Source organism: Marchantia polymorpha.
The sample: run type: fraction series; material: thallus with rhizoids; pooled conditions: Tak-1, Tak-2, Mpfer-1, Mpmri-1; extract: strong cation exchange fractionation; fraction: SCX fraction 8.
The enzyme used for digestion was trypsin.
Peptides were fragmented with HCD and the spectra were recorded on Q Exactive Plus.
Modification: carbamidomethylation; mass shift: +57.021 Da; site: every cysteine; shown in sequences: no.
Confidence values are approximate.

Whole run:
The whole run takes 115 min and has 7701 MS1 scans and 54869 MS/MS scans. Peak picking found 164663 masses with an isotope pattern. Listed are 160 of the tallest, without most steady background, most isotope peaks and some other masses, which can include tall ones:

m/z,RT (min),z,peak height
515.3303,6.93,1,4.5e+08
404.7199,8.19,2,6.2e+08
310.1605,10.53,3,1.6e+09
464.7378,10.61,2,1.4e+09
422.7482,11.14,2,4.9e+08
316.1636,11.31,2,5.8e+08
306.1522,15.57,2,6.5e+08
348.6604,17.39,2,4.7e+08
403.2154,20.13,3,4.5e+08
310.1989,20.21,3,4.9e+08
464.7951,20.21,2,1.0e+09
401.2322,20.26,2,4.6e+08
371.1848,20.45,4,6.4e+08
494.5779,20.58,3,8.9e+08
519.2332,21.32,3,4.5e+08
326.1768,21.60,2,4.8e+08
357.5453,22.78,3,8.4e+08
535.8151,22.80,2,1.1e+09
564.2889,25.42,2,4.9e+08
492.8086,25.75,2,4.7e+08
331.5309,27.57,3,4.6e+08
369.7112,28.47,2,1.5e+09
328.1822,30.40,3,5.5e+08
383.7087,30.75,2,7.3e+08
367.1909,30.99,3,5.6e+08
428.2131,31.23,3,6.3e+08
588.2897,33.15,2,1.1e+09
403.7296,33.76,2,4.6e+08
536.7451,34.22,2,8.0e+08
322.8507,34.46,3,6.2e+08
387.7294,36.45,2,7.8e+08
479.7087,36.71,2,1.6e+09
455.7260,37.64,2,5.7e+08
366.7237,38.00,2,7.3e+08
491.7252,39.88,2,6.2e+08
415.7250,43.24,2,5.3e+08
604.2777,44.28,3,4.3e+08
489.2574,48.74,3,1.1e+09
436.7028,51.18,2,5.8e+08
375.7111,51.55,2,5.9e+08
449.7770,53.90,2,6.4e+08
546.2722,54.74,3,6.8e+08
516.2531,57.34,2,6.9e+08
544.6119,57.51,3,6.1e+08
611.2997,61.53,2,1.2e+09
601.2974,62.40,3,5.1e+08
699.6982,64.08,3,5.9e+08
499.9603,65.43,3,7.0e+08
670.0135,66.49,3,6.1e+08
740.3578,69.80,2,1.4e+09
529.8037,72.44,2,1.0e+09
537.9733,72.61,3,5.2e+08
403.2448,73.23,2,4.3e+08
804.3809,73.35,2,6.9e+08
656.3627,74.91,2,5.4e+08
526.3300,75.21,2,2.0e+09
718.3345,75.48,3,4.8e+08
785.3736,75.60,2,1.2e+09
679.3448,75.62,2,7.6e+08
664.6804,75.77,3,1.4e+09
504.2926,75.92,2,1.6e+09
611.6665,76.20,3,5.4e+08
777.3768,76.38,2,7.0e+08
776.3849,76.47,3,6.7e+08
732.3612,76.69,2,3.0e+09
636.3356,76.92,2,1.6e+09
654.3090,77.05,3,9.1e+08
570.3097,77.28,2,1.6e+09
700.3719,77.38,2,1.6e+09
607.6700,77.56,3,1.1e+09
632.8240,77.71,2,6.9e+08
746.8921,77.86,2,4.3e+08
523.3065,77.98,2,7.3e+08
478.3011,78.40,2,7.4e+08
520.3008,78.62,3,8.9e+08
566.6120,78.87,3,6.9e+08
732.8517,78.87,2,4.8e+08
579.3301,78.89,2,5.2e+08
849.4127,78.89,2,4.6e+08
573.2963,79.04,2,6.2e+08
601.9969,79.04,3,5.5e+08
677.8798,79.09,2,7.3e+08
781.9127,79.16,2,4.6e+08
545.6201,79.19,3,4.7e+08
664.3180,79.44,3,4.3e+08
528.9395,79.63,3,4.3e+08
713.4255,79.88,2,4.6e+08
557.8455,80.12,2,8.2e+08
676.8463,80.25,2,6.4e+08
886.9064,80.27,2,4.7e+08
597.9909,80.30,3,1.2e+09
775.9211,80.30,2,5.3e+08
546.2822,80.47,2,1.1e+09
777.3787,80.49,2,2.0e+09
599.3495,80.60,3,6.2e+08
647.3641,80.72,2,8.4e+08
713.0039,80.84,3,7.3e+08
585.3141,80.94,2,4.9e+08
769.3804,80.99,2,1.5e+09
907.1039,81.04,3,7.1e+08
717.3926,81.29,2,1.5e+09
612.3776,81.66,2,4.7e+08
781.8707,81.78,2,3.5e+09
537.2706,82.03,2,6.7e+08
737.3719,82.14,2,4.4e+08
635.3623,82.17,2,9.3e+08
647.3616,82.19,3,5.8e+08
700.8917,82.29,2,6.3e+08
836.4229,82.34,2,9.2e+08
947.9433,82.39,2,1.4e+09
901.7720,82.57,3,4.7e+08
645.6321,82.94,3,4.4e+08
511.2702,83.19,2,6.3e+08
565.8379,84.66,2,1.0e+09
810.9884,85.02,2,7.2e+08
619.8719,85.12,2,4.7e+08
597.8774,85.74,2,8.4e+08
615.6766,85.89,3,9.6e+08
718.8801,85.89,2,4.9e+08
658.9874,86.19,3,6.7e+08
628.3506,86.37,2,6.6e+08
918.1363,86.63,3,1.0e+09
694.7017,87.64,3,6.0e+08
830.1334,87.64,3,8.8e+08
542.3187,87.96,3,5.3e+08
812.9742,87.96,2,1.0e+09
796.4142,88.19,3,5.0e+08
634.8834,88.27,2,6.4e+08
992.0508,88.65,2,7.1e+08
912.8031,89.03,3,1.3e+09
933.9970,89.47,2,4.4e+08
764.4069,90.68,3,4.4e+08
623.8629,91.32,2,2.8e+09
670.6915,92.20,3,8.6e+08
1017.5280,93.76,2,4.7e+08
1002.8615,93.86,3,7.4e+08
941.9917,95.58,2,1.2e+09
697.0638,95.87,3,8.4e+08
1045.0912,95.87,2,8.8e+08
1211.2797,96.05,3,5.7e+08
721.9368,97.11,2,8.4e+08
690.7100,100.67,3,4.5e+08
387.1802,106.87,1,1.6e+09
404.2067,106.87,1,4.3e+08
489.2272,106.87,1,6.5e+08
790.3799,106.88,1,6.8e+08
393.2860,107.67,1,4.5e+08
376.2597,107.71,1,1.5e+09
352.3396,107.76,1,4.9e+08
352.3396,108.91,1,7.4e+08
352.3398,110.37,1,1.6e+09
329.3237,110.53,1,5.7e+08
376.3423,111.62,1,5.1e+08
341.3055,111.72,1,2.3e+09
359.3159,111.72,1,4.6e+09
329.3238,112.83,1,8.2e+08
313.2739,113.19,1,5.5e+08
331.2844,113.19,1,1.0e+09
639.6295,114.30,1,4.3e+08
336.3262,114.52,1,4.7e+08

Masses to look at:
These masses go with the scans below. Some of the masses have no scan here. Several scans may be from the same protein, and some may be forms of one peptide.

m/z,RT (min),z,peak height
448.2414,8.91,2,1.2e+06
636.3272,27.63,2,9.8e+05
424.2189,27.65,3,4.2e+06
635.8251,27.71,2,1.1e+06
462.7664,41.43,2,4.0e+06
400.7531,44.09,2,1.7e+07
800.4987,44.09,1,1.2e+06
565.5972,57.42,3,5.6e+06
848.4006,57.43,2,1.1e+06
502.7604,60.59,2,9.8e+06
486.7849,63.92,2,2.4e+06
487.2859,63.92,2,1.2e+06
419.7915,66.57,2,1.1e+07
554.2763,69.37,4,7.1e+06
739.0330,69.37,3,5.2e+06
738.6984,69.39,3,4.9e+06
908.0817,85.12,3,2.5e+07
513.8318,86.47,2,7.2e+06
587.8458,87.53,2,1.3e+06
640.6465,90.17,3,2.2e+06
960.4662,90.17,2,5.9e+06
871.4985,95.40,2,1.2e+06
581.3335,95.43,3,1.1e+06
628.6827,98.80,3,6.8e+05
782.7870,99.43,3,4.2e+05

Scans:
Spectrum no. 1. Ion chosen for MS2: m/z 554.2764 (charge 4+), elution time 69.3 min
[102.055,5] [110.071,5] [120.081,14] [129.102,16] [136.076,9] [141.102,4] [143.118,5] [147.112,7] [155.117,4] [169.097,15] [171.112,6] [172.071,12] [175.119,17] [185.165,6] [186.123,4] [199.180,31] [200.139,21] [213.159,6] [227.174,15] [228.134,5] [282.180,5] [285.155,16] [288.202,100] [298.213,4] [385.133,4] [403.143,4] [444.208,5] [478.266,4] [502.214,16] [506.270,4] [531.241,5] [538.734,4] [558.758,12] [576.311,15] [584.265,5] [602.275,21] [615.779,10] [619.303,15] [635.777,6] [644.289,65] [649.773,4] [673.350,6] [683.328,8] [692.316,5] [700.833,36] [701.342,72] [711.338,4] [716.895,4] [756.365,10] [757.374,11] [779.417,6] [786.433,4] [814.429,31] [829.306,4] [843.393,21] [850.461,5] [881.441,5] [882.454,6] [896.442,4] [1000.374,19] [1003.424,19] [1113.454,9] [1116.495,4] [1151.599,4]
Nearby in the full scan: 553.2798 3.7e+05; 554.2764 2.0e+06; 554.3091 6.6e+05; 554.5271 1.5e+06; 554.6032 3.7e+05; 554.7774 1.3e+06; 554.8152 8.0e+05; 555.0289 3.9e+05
Fragment matches: y1 = 175.119, y2 = 288.202, y5 = 619.303, y6 = 756.365, y7 = 843.393, y8 = 1003.424, y8^2 = 502.214, y9^2 = 558.758, y10^2 = 615.779, y11^2 = 644.289, y12^2 = 700.833, y13^2 = 757.374, b2 = 200.139, b4 = 444.208, b5 = 531.241, b6 = 602.275, b7 = 701.342, b8 = 814.429, y11-17^2 = 635.777, y12-17^2 = 692.316, b6-18 = 584.265, b7-18 = 683.328, a7 = 673.350, a8 = 786.433, int AV-28 = 143.118, int AV = 171.112, int GN = 172.071, int VI-28 = 185.165, int IL-28 = 199.180, int VI = 213.159, int IL = 227.174, int NL = 228.134, int LGN = 285.155, int EDSA = 403.143, immonium E = 102.055, immonium H = 110.071
Ranked matches:
#1 AKEDSAVILGNLCSHSEDIR [near certain]

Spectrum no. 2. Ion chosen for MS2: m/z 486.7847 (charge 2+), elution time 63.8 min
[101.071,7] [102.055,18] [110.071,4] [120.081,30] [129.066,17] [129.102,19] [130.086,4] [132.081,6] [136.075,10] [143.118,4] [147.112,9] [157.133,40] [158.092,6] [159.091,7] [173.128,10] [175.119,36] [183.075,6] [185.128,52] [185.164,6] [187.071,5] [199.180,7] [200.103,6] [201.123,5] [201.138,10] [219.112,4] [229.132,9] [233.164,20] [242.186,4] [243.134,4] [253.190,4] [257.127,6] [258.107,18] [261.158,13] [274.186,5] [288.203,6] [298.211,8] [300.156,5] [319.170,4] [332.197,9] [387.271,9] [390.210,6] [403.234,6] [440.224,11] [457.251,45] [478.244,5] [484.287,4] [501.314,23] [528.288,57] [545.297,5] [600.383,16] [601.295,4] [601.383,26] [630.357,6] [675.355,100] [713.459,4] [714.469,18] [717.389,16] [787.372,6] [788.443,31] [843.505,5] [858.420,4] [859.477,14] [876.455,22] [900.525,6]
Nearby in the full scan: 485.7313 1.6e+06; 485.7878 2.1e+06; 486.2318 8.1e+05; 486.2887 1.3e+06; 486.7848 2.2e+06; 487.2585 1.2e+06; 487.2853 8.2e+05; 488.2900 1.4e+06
Fragment matches: y1 = 175.119, y4 = 457.251, y5 = 528.288, y6 = 675.355, y7 = 788.443, y8 = 859.477, b2 = 185.128, b3 = 298.211, y1-17 = 158.092, y4-17 = 440.224, a2 = 157.133, int FA = 219.112, int IF-28 = 233.164, int IF = 261.158, int AIF = 332.197, int AIFA = 403.234, immonium F = 120.081
Ranked matches:
#1 LAIFAPNAR [near certain]

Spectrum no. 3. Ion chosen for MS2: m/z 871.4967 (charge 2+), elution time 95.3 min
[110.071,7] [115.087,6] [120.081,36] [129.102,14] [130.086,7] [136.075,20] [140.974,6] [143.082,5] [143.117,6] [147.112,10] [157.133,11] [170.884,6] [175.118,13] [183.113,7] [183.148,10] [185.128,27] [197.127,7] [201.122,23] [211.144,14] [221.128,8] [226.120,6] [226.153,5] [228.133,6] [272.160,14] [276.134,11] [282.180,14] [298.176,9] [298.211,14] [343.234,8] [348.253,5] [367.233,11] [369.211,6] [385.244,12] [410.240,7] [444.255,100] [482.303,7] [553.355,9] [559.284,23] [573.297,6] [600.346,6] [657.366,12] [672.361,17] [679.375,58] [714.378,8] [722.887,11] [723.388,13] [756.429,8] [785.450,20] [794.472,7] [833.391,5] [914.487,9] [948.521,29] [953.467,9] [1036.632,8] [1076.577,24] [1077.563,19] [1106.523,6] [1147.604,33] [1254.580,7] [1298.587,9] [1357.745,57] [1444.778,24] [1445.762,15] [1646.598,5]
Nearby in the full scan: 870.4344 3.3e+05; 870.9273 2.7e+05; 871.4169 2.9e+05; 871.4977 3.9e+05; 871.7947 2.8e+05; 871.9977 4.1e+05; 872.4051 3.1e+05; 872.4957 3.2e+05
Fragment matches: y1 = 175.118, y4 = 444.255, y5 = 559.284, y6 = 672.361, y7 = 785.450, y8 = 948.521, y9 = 1076.577, y10 = 1147.604, y12 = 1357.745, y12^2 = 679.375, y13 = 1444.778, y13^2 = 722.887, b2 = 185.128, b3 = 298.211, b4 = 385.244, b5 = 482.303, b8 = 794.472, y13-17^2 = 714.378, b4-18 = 367.233, a2 = 157.133, int IS-18 = 183.113, int PL-28 = 183.148, int IS = 201.122, int PL = 211.144, int AIS = 272.160, int PLA = 282.180, int ISP = 298.176, int AISP = 369.211, int PLAQ = 410.240, int PLAQY = 573.297, immonium Y = 136.075, y13^2 isotope = 723.388
Ranked matches:
#1 LAISPLAQYLLDPATR [near certain]

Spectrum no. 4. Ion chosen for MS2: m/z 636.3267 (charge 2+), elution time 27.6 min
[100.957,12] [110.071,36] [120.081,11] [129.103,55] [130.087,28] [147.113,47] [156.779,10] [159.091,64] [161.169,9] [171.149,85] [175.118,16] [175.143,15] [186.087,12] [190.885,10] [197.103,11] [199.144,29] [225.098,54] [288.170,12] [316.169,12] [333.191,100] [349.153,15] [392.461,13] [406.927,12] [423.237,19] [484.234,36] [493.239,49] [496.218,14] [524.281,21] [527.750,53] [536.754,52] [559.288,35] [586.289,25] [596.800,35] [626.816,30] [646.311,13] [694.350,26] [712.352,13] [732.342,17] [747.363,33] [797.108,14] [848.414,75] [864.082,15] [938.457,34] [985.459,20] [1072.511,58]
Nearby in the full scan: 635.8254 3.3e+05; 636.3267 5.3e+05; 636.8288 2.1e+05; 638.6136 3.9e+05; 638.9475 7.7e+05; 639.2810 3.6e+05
Fragment matches: y1 = 147.113, y2 = 333.191, y4 = 559.288, y5 = 646.311, y6 = 747.363, y7 = 848.414, y8 = 985.459, y8^2 = 493.239, y9 = 1072.511, y9^2 = 536.754, y10^2 = 586.289, b2 = 199.144, b4 = 423.237, b5 = 524.281, b7 = 712.352, b9 = 938.457, y1-18 = 129.103, y1-17 = 130.087, y2-17 = 316.169, y8-18^2 = 484.234, y9-18^2 = 527.750, b7-18 = 694.350, a2 = 171.149, parent-18^2 = 626.816, int SH-28 = 197.103, int SH = 225.098, immonium H = 110.071, immonium W = 159.091
Ranked matches:
#1 VVSHTTSPEWK as its M+1 isotope [near certain]

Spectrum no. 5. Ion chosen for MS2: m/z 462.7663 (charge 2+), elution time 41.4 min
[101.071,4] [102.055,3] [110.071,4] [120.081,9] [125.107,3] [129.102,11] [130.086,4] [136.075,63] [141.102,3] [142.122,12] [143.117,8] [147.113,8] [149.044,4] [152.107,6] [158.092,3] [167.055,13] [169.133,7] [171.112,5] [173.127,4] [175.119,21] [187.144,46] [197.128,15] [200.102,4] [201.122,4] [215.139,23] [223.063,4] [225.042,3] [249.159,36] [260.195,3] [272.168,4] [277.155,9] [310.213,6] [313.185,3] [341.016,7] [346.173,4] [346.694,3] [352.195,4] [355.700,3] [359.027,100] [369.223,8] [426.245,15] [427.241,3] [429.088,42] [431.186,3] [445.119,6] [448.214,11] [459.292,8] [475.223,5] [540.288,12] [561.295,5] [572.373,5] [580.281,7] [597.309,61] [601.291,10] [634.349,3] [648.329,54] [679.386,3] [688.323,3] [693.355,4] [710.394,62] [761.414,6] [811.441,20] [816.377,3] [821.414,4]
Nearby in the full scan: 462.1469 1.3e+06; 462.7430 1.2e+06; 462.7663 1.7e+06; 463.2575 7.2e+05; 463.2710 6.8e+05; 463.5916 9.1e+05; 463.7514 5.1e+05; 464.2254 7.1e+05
Fragment matches: y1 = 175.119, y2 = 272.168, y3 = 369.223, y4 = 426.245, y5 = 540.288, y6 = 597.309, y7 = 710.394, y7^2 = 355.700, y8 = 811.441, b2 = 215.139, y1-17 = 158.092, y3-17 = 352.195, y6-17 = 580.281, b2-18 = 197.128, b3-18 = 310.213, a2 = 187.144
Ranked matches:
#1 LTLGNGPPR [near certain]
Looks chimeric with: YLSISGER, 2+, precursor 462.74. Ions: b2 = 277.155, y4 = 448.214, y5 = 561.295, y6 = 648.329, y7 = 761.414

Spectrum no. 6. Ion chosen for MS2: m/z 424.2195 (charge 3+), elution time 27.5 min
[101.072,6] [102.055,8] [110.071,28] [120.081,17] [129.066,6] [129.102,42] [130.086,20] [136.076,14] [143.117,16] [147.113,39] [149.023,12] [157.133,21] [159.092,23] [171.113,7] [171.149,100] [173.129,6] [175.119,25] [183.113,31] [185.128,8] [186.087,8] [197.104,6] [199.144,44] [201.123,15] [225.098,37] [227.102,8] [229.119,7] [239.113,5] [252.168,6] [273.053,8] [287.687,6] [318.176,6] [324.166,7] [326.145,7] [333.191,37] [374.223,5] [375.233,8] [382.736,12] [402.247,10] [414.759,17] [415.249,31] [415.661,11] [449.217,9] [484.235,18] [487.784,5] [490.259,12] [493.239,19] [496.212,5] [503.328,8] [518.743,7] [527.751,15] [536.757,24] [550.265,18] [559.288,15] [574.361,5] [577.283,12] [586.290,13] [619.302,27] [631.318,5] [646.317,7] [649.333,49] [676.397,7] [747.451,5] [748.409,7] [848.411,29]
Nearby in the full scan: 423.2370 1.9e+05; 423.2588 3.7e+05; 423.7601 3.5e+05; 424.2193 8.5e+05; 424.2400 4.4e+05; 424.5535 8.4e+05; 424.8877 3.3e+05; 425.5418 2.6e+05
Fragment matches: y1 = 147.113, y2 = 333.191, y4 = 559.288, y5 = 646.317, y7 = 848.411, y8^2 = 493.239, y9^2 = 536.757, y10^2 = 586.290, b2 = 199.144, y1-18 = 129.102, y1-17 = 130.086, y8-18^2 = 484.235, y9-18^2 = 527.751, y10-18^2 = 577.283, a2 = 171.149, int SH-28 = 197.104, int SH = 225.098, int PE = 227.102, int HT = 239.113, int VSH = 324.166, int SHT = 326.145, immonium E = 102.055, immonium H = 110.071, immonium W = 159.092
Ranked matches:
#1 VVSHTTSPEWK [near certain]

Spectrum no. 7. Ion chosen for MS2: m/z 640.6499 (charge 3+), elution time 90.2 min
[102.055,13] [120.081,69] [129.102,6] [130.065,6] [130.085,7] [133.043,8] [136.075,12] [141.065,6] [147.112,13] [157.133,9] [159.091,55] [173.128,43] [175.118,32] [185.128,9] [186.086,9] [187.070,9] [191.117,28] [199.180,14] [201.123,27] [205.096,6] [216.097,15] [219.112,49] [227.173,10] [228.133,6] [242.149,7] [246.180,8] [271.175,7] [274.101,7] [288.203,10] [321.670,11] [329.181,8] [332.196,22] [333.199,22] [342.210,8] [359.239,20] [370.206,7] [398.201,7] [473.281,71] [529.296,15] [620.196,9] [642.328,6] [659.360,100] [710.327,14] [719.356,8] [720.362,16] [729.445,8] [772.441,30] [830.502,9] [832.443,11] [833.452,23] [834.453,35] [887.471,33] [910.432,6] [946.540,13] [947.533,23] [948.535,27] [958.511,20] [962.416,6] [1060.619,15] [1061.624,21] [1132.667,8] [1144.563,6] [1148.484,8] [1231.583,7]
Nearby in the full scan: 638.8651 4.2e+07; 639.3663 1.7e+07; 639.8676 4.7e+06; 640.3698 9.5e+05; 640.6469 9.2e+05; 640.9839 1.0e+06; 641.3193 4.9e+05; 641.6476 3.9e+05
Fragment matches: y1 = 175.118, y2 = 288.203, y3 = 359.239, y4 = 473.281, y5 = 659.360, y6 = 772.441, y7 = 887.471, y8 = 958.511, y10 = 1144.563, b2 = 201.123, b5 = 529.296, b9 = 962.416, b11 = 1148.484, y2-17 = 271.175, y3-17 = 342.210, y5-17 = 642.328, y5-17^2 = 321.670, b4-18 = 398.201, a2 = 173.128, int AL-28 = 157.133, int AL = 185.128, int NA = 186.086, int GE = 187.070, int TN = 216.097, int NL = 228.133, int SGE = 274.101, int LTN = 329.181, immonium E = 102.055, immonium C(cam) = 133.043, immonium W = 159.091
Ranked matches:
#1 SLTNLCSGEADLWNALR [near certain]

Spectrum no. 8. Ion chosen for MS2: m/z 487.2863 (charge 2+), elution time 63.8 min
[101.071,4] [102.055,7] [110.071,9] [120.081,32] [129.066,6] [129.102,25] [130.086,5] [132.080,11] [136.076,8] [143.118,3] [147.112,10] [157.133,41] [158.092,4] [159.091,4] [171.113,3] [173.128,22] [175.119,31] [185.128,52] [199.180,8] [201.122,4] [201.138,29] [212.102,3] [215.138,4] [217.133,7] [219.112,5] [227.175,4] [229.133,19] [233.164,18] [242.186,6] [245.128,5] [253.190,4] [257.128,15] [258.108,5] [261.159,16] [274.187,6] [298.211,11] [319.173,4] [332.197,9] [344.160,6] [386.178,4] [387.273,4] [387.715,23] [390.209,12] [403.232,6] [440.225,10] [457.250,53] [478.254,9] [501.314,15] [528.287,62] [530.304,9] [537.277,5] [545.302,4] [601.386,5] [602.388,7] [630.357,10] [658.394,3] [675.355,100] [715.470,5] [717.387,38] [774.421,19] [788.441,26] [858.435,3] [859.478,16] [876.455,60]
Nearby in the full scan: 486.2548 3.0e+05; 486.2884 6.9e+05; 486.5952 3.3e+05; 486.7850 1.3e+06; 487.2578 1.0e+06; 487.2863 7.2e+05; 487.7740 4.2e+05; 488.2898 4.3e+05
Fragment matches: y1 = 175.119, y4 = 457.250, y5 = 528.287, y6 = 675.355, y7 = 788.441, y8 = 859.478, b2 = 185.128, b3 = 298.211, y1-17 = 158.092, y4-17 = 440.225, a2 = 157.133, int PN = 212.102, int FA = 219.112, int IF-28 = 233.164, int IF = 261.159, int AIF = 332.197, int AIFA = 403.232, immonium F = 120.081
Ranked matches:
#1 LAIFAPNAR as its M+1 isotope [near certain]

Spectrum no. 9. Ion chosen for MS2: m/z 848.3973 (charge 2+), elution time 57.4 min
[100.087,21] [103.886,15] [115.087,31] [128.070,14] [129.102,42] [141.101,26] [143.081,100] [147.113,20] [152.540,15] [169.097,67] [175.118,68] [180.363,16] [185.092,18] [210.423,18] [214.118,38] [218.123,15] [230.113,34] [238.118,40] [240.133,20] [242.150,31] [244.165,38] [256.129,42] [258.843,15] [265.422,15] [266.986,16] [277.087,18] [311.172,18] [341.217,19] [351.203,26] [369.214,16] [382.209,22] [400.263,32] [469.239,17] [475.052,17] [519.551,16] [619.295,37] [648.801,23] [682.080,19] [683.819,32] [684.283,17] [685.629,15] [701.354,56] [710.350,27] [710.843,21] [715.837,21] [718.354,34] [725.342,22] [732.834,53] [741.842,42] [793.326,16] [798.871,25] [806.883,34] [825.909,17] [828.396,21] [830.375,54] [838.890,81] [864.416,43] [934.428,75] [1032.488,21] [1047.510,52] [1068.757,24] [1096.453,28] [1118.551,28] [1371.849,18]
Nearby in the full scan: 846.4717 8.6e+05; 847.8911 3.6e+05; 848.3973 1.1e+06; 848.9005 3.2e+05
Fragment matches: y1 = 175.118, y5 = 619.295, y6 = 718.354, y8 = 934.428, y9 = 1047.510, y10 = 1118.551, b2 = 230.113, b8-18 = 830.375, parent-18^2 = 838.890
Ranked matches:
#1 QTAM[Oxidation]EALSEVGSYHR as its M+1 isotope [near certain]

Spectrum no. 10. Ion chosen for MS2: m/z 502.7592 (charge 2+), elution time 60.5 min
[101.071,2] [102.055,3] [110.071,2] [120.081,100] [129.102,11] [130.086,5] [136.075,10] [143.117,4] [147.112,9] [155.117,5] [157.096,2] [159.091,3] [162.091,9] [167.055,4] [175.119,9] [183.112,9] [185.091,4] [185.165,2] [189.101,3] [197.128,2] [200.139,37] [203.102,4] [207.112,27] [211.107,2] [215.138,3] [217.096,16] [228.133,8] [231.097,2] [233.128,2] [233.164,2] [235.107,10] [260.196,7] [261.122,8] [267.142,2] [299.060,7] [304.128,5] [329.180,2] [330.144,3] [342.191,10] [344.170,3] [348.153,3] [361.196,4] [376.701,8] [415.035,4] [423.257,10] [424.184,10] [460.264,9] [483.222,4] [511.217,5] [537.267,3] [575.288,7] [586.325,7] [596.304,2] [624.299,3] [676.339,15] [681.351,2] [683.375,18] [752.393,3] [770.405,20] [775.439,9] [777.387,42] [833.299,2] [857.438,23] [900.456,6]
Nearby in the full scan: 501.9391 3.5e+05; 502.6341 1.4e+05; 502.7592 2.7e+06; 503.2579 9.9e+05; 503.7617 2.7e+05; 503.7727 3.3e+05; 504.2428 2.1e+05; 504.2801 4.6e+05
Fragment matches: y1 = 147.112, y2 = 260.196, y3 = 423.257, y4 = 586.325, y5 = 683.375, y5^2 = 342.191, y6 = 770.405, y7 = 857.438, b2 = 235.107, y1-18 = 129.102, y1-17 = 130.086, y6-18 = 752.393, y6-18^2 = 376.701, b2-18 = 217.096, b3-18 = 304.128, a2 = 207.112, int SP-28 = 157.096, int SP = 185.091, int PY-28 = 233.128, int PY = 261.122, int SPY-18 = 330.144, int SPY = 348.153, int PYY = 424.184, int SPYY = 511.217, int PYYL = 537.267, immonium F = 120.081, immonium Y = 136.075
Ranked matches:
#1 FSSPYYLK [near certain]

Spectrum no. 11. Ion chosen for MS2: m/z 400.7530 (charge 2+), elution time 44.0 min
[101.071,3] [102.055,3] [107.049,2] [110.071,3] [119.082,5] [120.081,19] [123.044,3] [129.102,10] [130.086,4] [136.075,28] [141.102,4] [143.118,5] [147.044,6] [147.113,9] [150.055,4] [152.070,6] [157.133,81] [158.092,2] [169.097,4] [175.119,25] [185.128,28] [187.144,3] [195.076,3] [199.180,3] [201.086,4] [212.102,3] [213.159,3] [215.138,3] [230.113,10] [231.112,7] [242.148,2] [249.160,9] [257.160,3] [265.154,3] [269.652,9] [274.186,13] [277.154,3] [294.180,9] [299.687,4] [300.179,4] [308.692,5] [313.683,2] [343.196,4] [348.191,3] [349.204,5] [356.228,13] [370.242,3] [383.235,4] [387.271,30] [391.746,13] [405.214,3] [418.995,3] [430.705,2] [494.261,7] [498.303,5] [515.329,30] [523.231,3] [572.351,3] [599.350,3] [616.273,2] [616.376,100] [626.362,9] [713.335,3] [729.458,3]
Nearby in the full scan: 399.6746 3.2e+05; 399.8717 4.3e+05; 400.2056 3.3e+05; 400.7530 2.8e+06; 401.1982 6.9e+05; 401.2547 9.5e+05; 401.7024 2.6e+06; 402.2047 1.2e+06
Fragment matches: y1 = 175.119, y2 = 274.186, y3 = 387.271, y4 = 515.329, y5 = 616.376, y5^2 = 308.692, y6 = 729.458, b2 = 185.128, y1-17 = 158.092, y2-17 = 257.160, y3-17 = 370.242, y4-17 = 498.303, y5-17 = 599.350, y5-18^2 = 299.687, y5-17^2 = 300.179, y6-18^2 = 356.228, a2 = 157.133, parent-18^2 = 391.746, int LT-28 = 187.144, int TQ-18 = 212.102, int LV = 213.159, int LT = 215.138, int TQ = 230.113, int QL = 242.148, int LTQ = 343.196, immonium Q = 101.071
Ranked matches:
#1 ALTQLVR [near certain]

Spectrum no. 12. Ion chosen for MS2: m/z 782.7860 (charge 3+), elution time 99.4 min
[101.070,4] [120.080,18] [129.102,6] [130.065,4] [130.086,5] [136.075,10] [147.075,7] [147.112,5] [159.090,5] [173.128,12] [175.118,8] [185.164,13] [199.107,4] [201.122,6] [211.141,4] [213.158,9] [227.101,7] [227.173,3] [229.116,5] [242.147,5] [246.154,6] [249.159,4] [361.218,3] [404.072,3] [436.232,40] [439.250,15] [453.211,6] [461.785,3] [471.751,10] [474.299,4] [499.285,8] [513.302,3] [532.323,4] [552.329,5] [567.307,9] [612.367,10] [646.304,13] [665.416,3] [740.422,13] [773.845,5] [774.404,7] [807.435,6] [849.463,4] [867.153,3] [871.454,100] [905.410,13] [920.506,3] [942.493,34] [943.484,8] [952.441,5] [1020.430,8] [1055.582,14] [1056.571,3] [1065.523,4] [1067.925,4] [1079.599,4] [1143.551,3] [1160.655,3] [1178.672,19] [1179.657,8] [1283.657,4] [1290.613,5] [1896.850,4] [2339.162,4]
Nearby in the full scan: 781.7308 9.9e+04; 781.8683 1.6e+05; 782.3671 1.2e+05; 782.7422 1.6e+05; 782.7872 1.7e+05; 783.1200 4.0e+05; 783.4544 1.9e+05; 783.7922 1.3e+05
Fragment matches: y1 = 175.118, y3 = 361.218, y4 = 474.299, y7 = 774.404, y8 = 871.454, y8^2 = 436.232, y9 = 942.493, y9^2 = 471.751, y10 = 1055.582, b2 = 213.158, b6 = 499.285, b7 = 612.367, b8 = 740.422, b12 = 1178.672, b12-18 = 1160.655, a2 = 185.164, int LS-28 = 173.128, int LS = 201.122, int PL = 211.141, int LL = 227.173, int LD = 229.116, int IQ = 242.147, int PLLD = 439.250, int PLLDLL = 665.416, immonium Q = 101.070
Ranked matches:
#1 VLSAGAIQPLLDLLAPGNEISVR [near certain]

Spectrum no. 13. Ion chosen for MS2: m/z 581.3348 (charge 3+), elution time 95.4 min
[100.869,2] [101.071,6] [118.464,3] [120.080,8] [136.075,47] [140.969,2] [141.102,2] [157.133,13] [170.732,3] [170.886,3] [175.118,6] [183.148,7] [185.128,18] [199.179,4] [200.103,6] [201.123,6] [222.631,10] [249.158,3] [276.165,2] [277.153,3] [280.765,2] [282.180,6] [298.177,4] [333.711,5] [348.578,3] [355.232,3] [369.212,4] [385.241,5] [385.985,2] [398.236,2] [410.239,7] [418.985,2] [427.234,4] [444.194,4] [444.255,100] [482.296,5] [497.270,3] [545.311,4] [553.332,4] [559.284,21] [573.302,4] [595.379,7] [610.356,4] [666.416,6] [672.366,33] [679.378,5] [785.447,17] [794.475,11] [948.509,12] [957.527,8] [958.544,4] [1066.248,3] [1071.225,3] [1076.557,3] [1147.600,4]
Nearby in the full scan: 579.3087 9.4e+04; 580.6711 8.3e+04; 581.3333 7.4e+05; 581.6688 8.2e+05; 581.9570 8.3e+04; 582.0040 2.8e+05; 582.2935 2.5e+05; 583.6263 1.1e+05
The same neutral mass as scan 3, at another charge and at about the same time. The peaks in common include that scan's y4, y5, y6, y7, y8, y9, y10 and y12^2.
Fragment matches: y1 = 175.118, y2 = 276.165, y4 = 444.255, y4^2 = 222.631, y5 = 559.284, y6 = 672.366, y7 = 785.447, y8 = 948.509, y9 = 1076.557, y10 = 1147.600, y12^2 = 679.378, b2 = 185.128, b4 = 385.241, b5 = 482.296, b6 = 595.379, b7 = 666.416, b8 = 794.475, b9 = 957.527, y4-17 = 427.234, a2 = 157.133, int AQ = 200.103, int IS = 201.123, int YL-28 = 249.158, int YL = 277.153, int PLA = 282.180, int ISP = 298.177, int AISP = 369.212, int PLAQ = 410.239, int PLAQY = 573.302, immonium Q = 101.071, immonium Y = 136.075
Ranked matches:
#1 LAISPLAQYLLDPATR [near certain]

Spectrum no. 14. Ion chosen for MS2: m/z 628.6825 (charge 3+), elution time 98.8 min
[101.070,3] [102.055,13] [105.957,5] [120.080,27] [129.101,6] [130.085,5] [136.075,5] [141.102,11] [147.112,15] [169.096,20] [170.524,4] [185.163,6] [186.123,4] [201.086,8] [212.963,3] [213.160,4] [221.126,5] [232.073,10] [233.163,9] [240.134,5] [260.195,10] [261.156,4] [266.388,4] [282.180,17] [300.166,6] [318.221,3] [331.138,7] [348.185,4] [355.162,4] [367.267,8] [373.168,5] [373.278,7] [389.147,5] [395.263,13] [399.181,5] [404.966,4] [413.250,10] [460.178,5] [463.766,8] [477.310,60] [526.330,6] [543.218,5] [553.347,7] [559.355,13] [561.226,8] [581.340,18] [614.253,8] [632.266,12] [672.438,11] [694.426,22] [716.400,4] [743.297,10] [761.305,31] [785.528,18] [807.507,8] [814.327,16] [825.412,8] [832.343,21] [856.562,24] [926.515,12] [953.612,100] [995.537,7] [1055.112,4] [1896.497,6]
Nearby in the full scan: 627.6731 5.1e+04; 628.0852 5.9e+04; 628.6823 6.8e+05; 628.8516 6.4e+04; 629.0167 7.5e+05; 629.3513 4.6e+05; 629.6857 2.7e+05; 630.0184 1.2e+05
Fragment matches: y1 = 147.112, y2 = 260.195, y3 = 373.278, y4 = 559.355, y5 = 672.438, y6 = 785.528, y7 = 856.562, y8 = 953.612, y8^2 = 477.310, b2 = 232.073, b3 = 331.138, b4 = 460.178, b5 = 561.226, b6 = 632.266, b7 = 761.305, b8 = 832.343, y1-18 = 129.101, y1-17 = 130.085, b5-18 = 543.218, b6-18 = 614.253, b7-18 = 743.297, b8-18 = 814.327, int PA-28 = 141.102, int PA = 169.096, int AE = 201.086, int PAL = 282.180, int LW = 300.166, int TAEA = 373.168, int CVE = 389.147, int PALL = 395.263, int LLW = 413.250, int PALLW = 581.340, int PALLWL = 694.426, immonium E = 102.055
Ranked matches:
#1 ACVETAEAVPALLWLLK [near certain]

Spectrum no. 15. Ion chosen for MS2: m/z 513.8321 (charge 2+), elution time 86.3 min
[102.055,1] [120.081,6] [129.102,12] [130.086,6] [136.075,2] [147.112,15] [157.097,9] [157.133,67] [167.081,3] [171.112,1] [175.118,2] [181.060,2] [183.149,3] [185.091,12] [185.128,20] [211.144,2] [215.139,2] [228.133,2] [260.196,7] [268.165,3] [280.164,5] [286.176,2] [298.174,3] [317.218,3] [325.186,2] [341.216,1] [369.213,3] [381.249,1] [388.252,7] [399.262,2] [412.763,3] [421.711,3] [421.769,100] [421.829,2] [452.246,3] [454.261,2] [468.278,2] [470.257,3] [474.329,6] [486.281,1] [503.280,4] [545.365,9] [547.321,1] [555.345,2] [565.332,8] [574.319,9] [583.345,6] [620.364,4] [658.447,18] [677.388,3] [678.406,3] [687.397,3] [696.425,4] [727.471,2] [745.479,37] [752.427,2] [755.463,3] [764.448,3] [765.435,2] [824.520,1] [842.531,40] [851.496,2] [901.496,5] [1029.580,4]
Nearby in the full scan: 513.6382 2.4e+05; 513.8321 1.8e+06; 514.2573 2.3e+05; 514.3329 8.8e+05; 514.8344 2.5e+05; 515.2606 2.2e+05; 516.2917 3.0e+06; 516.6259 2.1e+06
Fragment matches: y1 = 147.112, y2 = 260.196, y4 = 474.329, y5 = 545.365, y6 = 658.447, y7 = 745.479, y8 = 842.531, y8^2 = 421.769, b2 = 185.128, b4 = 369.213, y1-18 = 129.102, y1-17 = 130.086, y7-18 = 727.471, y8-18 = 824.520, y8-18^2 = 412.763, a2 = 157.133, a4 = 341.216, int PS-28 = 157.097, int PS-18 = 167.081, int IP-28 = 183.149, int PS = 185.091, int IP = 211.144, int TL = 215.139, int LAT-18 = 268.165, int IPS-18 = 280.164, int LAT = 286.176, int IPS = 298.174, int LATL = 399.262, int PSLAT = 470.257, int PSLATL = 583.345
Ranked matches:
#1 AIPSLATLLK [near certain]

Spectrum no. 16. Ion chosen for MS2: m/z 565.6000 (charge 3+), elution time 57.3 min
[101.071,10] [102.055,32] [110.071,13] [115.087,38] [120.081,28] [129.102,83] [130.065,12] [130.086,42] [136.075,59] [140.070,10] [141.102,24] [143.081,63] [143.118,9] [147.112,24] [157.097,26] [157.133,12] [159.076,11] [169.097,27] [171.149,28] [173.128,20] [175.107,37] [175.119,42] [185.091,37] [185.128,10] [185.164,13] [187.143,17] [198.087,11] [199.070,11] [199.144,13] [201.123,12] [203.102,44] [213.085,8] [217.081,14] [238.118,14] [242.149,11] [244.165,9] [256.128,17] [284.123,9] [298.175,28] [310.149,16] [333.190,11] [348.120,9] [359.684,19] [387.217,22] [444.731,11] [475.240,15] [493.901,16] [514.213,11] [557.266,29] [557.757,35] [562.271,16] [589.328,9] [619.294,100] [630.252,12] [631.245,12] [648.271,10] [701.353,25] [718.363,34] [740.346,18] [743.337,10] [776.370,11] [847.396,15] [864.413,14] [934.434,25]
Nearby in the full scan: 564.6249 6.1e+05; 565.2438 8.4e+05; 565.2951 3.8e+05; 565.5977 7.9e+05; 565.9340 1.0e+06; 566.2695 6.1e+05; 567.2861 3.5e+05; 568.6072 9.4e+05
Fragment matches: y1 = 175.119, y3 = 475.240, y4 = 562.271, y5 = 619.294, y5^2 = 310.149, y6 = 718.363, y6^2 = 359.684, y7 = 847.396, y8 = 934.434, b6 = 648.271, b2-17 = 213.085, b3-17 = 284.123, b6-18 = 630.252, b6-17 = 631.245, b7-18 = 743.337, a1 = 101.071, int AM[Oxidation]E = 348.120, immonium E = 102.055, immonium H = 110.071, immonium Y = 136.075
Ranked matches:
#1 QTAM[Oxidation]EALSEVGSYHR [near certain]

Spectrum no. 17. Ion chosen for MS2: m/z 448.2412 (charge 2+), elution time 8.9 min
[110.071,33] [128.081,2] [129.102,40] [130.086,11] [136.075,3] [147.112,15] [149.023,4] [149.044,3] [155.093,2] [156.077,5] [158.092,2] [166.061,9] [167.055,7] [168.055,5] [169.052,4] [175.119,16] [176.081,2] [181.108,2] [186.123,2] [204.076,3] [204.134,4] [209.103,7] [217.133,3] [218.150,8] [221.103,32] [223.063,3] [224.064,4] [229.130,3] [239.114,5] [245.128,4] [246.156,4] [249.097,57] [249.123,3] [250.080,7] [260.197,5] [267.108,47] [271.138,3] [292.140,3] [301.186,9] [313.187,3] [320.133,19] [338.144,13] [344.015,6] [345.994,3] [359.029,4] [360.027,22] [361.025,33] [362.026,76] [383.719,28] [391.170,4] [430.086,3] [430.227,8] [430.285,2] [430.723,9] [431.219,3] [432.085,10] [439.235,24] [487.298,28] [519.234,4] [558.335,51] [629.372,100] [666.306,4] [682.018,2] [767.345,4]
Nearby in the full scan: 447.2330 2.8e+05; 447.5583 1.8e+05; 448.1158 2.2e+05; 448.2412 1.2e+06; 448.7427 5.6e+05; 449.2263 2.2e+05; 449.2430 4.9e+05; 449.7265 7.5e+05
Fragment matches: y1 = 175.119, y2 = 246.156, y5 = 487.298, y6 = 558.335, y7 = 629.372, y8^2 = 383.719, b2 = 267.108, b3 = 338.144, y1-17 = 158.092, y2-17 = 229.130, b2-18 = 249.097, b3-18 = 320.133, b4-18 = 391.170, b6-18 = 519.234, a2 = 239.114, parent-18^2 = 439.235, int HA-28 = 181.108, int HA = 209.103, int AAGA = 271.138, int AGAL = 313.187, immonium H = 110.071
Ranked matches:
#1 EHAAGALAR [near certain]

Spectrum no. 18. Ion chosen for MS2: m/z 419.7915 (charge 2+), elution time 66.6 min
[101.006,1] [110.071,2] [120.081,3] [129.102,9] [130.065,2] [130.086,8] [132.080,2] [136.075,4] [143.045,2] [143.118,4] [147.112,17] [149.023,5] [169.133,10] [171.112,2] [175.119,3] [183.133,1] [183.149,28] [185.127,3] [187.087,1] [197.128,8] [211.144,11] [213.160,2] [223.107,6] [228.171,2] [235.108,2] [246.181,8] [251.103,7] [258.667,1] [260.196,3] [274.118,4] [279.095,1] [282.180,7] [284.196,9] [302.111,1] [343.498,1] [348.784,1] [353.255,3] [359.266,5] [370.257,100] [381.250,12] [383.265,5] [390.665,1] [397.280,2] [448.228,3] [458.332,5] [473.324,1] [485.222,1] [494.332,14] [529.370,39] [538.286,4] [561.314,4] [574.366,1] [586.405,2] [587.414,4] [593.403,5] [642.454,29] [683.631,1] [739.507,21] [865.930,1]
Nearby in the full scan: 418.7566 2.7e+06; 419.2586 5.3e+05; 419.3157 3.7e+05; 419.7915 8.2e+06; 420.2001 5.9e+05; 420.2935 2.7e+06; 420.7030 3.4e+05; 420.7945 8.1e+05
Fragment matches: y1 = 147.112, y2 = 246.181, y3 = 359.266, y4 = 458.332, y5 = 529.370, y6 = 642.454, y7 = 739.507, y7^2 = 370.257, b2 = 197.128, b4 = 381.250, b6 = 593.403, y1-18 = 129.102, y1-17 = 130.086, y2-18 = 228.171, a2 = 169.133, a4 = 353.255, int AV-28 = 143.118, int AV = 171.112, int PI-28 = 183.149, int IA = 185.127, int PI = 211.144, int VL = 213.160, int PIA = 282.180, int IAV = 284.196, int AVLV = 383.265, int IAVL = 397.280, int PIAVL = 494.332
Ranked matches:
#1 VPIAVLVK [near certain]

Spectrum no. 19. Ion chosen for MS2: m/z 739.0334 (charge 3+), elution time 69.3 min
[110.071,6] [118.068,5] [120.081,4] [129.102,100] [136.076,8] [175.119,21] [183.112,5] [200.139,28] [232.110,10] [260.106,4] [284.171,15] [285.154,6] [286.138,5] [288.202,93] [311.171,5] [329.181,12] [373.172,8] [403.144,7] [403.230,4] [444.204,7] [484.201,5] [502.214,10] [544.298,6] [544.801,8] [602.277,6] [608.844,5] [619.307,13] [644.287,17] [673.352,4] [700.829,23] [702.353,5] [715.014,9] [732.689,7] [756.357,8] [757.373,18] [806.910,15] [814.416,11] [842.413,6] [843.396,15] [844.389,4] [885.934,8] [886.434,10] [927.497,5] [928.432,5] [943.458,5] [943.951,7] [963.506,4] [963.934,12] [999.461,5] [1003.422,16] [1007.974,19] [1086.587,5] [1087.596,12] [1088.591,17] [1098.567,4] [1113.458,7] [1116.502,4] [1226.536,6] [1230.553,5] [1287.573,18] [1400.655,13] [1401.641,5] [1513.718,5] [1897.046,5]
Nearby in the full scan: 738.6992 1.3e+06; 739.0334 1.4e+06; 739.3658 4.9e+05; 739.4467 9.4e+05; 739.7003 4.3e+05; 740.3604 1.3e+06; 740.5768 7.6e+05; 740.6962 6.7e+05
Fragment matches: y1 = 175.119, y2 = 288.202, y3 = 403.230, y5 = 619.307, y6 = 756.357, y7 = 843.396, y8 = 1003.422, y8^2 = 502.214, y9 = 1116.502, y10 = 1230.553, y11 = 1287.573, y11^2 = 644.287, y12 = 1400.655, y12^2 = 700.829, y13 = 1513.718, y13^2 = 757.373, y14^2 = 806.910, y15^2 = 842.413, y16^2 = 885.934, y17^2 = 943.458, y18^2 = 1007.974, y19^3 = 715.014, b2 = 200.139, b3 = 329.181, b4 = 444.204, b6 = 602.277, b8 = 814.416, b9 = 927.497, b11 = 1098.567, b18^2 = 963.934, y18-17^2 = 999.461, b2-17 = 183.112, b3-18 = 311.171, parent-18^3 = 732.689, int LGN = 285.154, int KED = 373.172, int EDSA = 403.144, immonium H = 110.071, y16^2 isotope = 886.434
Ranked matches:
#1 AKEDSAVILGNLCSHSEDIR as its M+1 isotope [near certain]

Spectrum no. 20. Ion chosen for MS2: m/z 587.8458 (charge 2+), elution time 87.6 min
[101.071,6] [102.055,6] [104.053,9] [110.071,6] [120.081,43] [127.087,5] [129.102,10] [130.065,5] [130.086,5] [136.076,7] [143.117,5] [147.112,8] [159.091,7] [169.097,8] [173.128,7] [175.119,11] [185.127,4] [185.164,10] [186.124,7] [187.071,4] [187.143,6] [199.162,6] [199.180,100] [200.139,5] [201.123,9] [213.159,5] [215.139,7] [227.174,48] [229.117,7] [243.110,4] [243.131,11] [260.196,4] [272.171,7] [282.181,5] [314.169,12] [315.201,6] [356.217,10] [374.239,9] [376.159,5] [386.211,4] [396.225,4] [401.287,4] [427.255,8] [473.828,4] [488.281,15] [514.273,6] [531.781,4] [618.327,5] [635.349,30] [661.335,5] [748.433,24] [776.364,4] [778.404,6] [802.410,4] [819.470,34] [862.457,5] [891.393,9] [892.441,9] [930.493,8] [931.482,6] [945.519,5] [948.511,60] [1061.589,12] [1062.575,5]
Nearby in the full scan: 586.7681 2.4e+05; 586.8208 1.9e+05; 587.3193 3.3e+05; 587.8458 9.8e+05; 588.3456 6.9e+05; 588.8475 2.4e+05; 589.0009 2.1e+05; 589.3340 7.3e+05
Fragment matches: y1 = 147.112, y2 = 260.196, y3 = 374.239, y4 = 488.281, y5 = 635.349, y6 = 748.433, y7 = 819.470, y8 = 948.511, y9 = 1061.589, b2 = 227.174, b3 = 356.217, b4 = 427.255, y1-18 = 129.102, y1-17 = 130.086, y5-17 = 618.327, y8-18 = 930.493, y8-17 = 931.482, a2 = 199.180, int AL = 185.127, int LE-28 = 215.139, int LE = 243.131, int LEA = 314.169, int FNN = 376.159, immonium E = 102.055, immonium F = 120.081
Ranked matches:
#1 LLEALFNNLK [near certain]

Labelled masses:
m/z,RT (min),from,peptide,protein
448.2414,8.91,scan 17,EHAAGALAR,C2 domain-containing protein (A0A176WMR2)
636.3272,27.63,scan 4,VVSHTTSPEWK as its M+1 isotope,C2 domain-containing protein (A0A176WMR2)
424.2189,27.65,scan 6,VVSHTTSPEWK,C2 domain-containing protein (A0A176WMR2)
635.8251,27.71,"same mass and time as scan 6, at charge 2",VVSHTTSPEWK,C2 domain-containing protein (A0A176WMR2)
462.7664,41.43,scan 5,LTLGNGPPR,C2 domain-containing protein (A0A176WMR2)
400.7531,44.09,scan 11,ALTQLVR,C2 domain-containing protein (A0A176WMR2)
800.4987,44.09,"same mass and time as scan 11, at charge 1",ALTQLVR,C2 domain-containing protein (A0A176WMR2)
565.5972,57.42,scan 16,QTAM[Oxidation]EALSEVGSYHR,C2 domain-containing protein (A0A176WMR2)
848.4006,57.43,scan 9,QTAM[Oxidation]EALSEVGSYHR as its M+1 isotope,C2 domain-containing protein (A0A176WMR2)
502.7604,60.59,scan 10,FSSPYYLK,C2 domain-containing protein (A0A176WMR2)
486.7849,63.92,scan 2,LAIFAPNAR,C2 domain-containing protein (A0A176WMR2)
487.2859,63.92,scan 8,LAIFAPNAR as its M+1 isotope,C2 domain-containing protein (A0A176WMR2)
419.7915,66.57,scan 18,VPIAVLVK,C2 domain-containing protein (A0A176WMR2)
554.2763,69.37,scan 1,AKEDSAVILGNLCSHSEDIR,C2 domain-containing protein (A0A176WMR2)
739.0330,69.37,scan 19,AKEDSAVILGNLCSHSEDIR as its M+1 isotope,C2 domain-containing protein (A0A176WMR2)
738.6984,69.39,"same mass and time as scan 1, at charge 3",AKEDSAVILGNLCSHSEDIR,C2 domain-containing protein (A0A176WMR2)
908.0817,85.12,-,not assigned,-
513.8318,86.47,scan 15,AIPSLATLLK,C2 domain-containing protein (A0A176WMR2)
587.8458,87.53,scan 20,LLEALFNNLK,C2 domain-containing protein (A0A176WMR2)
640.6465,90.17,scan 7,SLTNLCSGEADLWNALR,C2 domain-containing protein (A0A176WMR2)
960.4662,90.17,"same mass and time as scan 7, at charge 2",SLTNLCSGEADLWNALR,C2 domain-containing protein (A0A176WMR2)
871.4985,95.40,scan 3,LAISPLAQYLLDPATR,C2 domain-containing protein (A0A176WMR2)
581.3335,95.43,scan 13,LAISPLAQYLLDPATR,C2 domain-containing protein (A0A176WMR2)
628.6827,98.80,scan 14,ACVETAEAVPALLWLLK,C2 domain-containing protein (A0A176WMR2)
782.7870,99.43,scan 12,VLSAGAIQPLLDLLAPGNEISVR,C2 domain-containing protein (A0A176WMR2)

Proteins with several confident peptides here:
- Scans 1, 2, 3, 4, 5, 6, 7, 8, 9, 10, 11, 12, 13, 14, 15, 16, 17, 18, 19 and 20: 15 peptides of C2 domain-containing protein (AXG93_1921s1210, A0A176WMR2). These scans cover residues 412-434, 612-628, 689-725, 738-744, 938-946, 1094-1108, 1198-1206, 1241-1250, 1834-1849, 1905-1914, 1923-1938, 2197-2205 and 2209-2219 of its 2294 residues.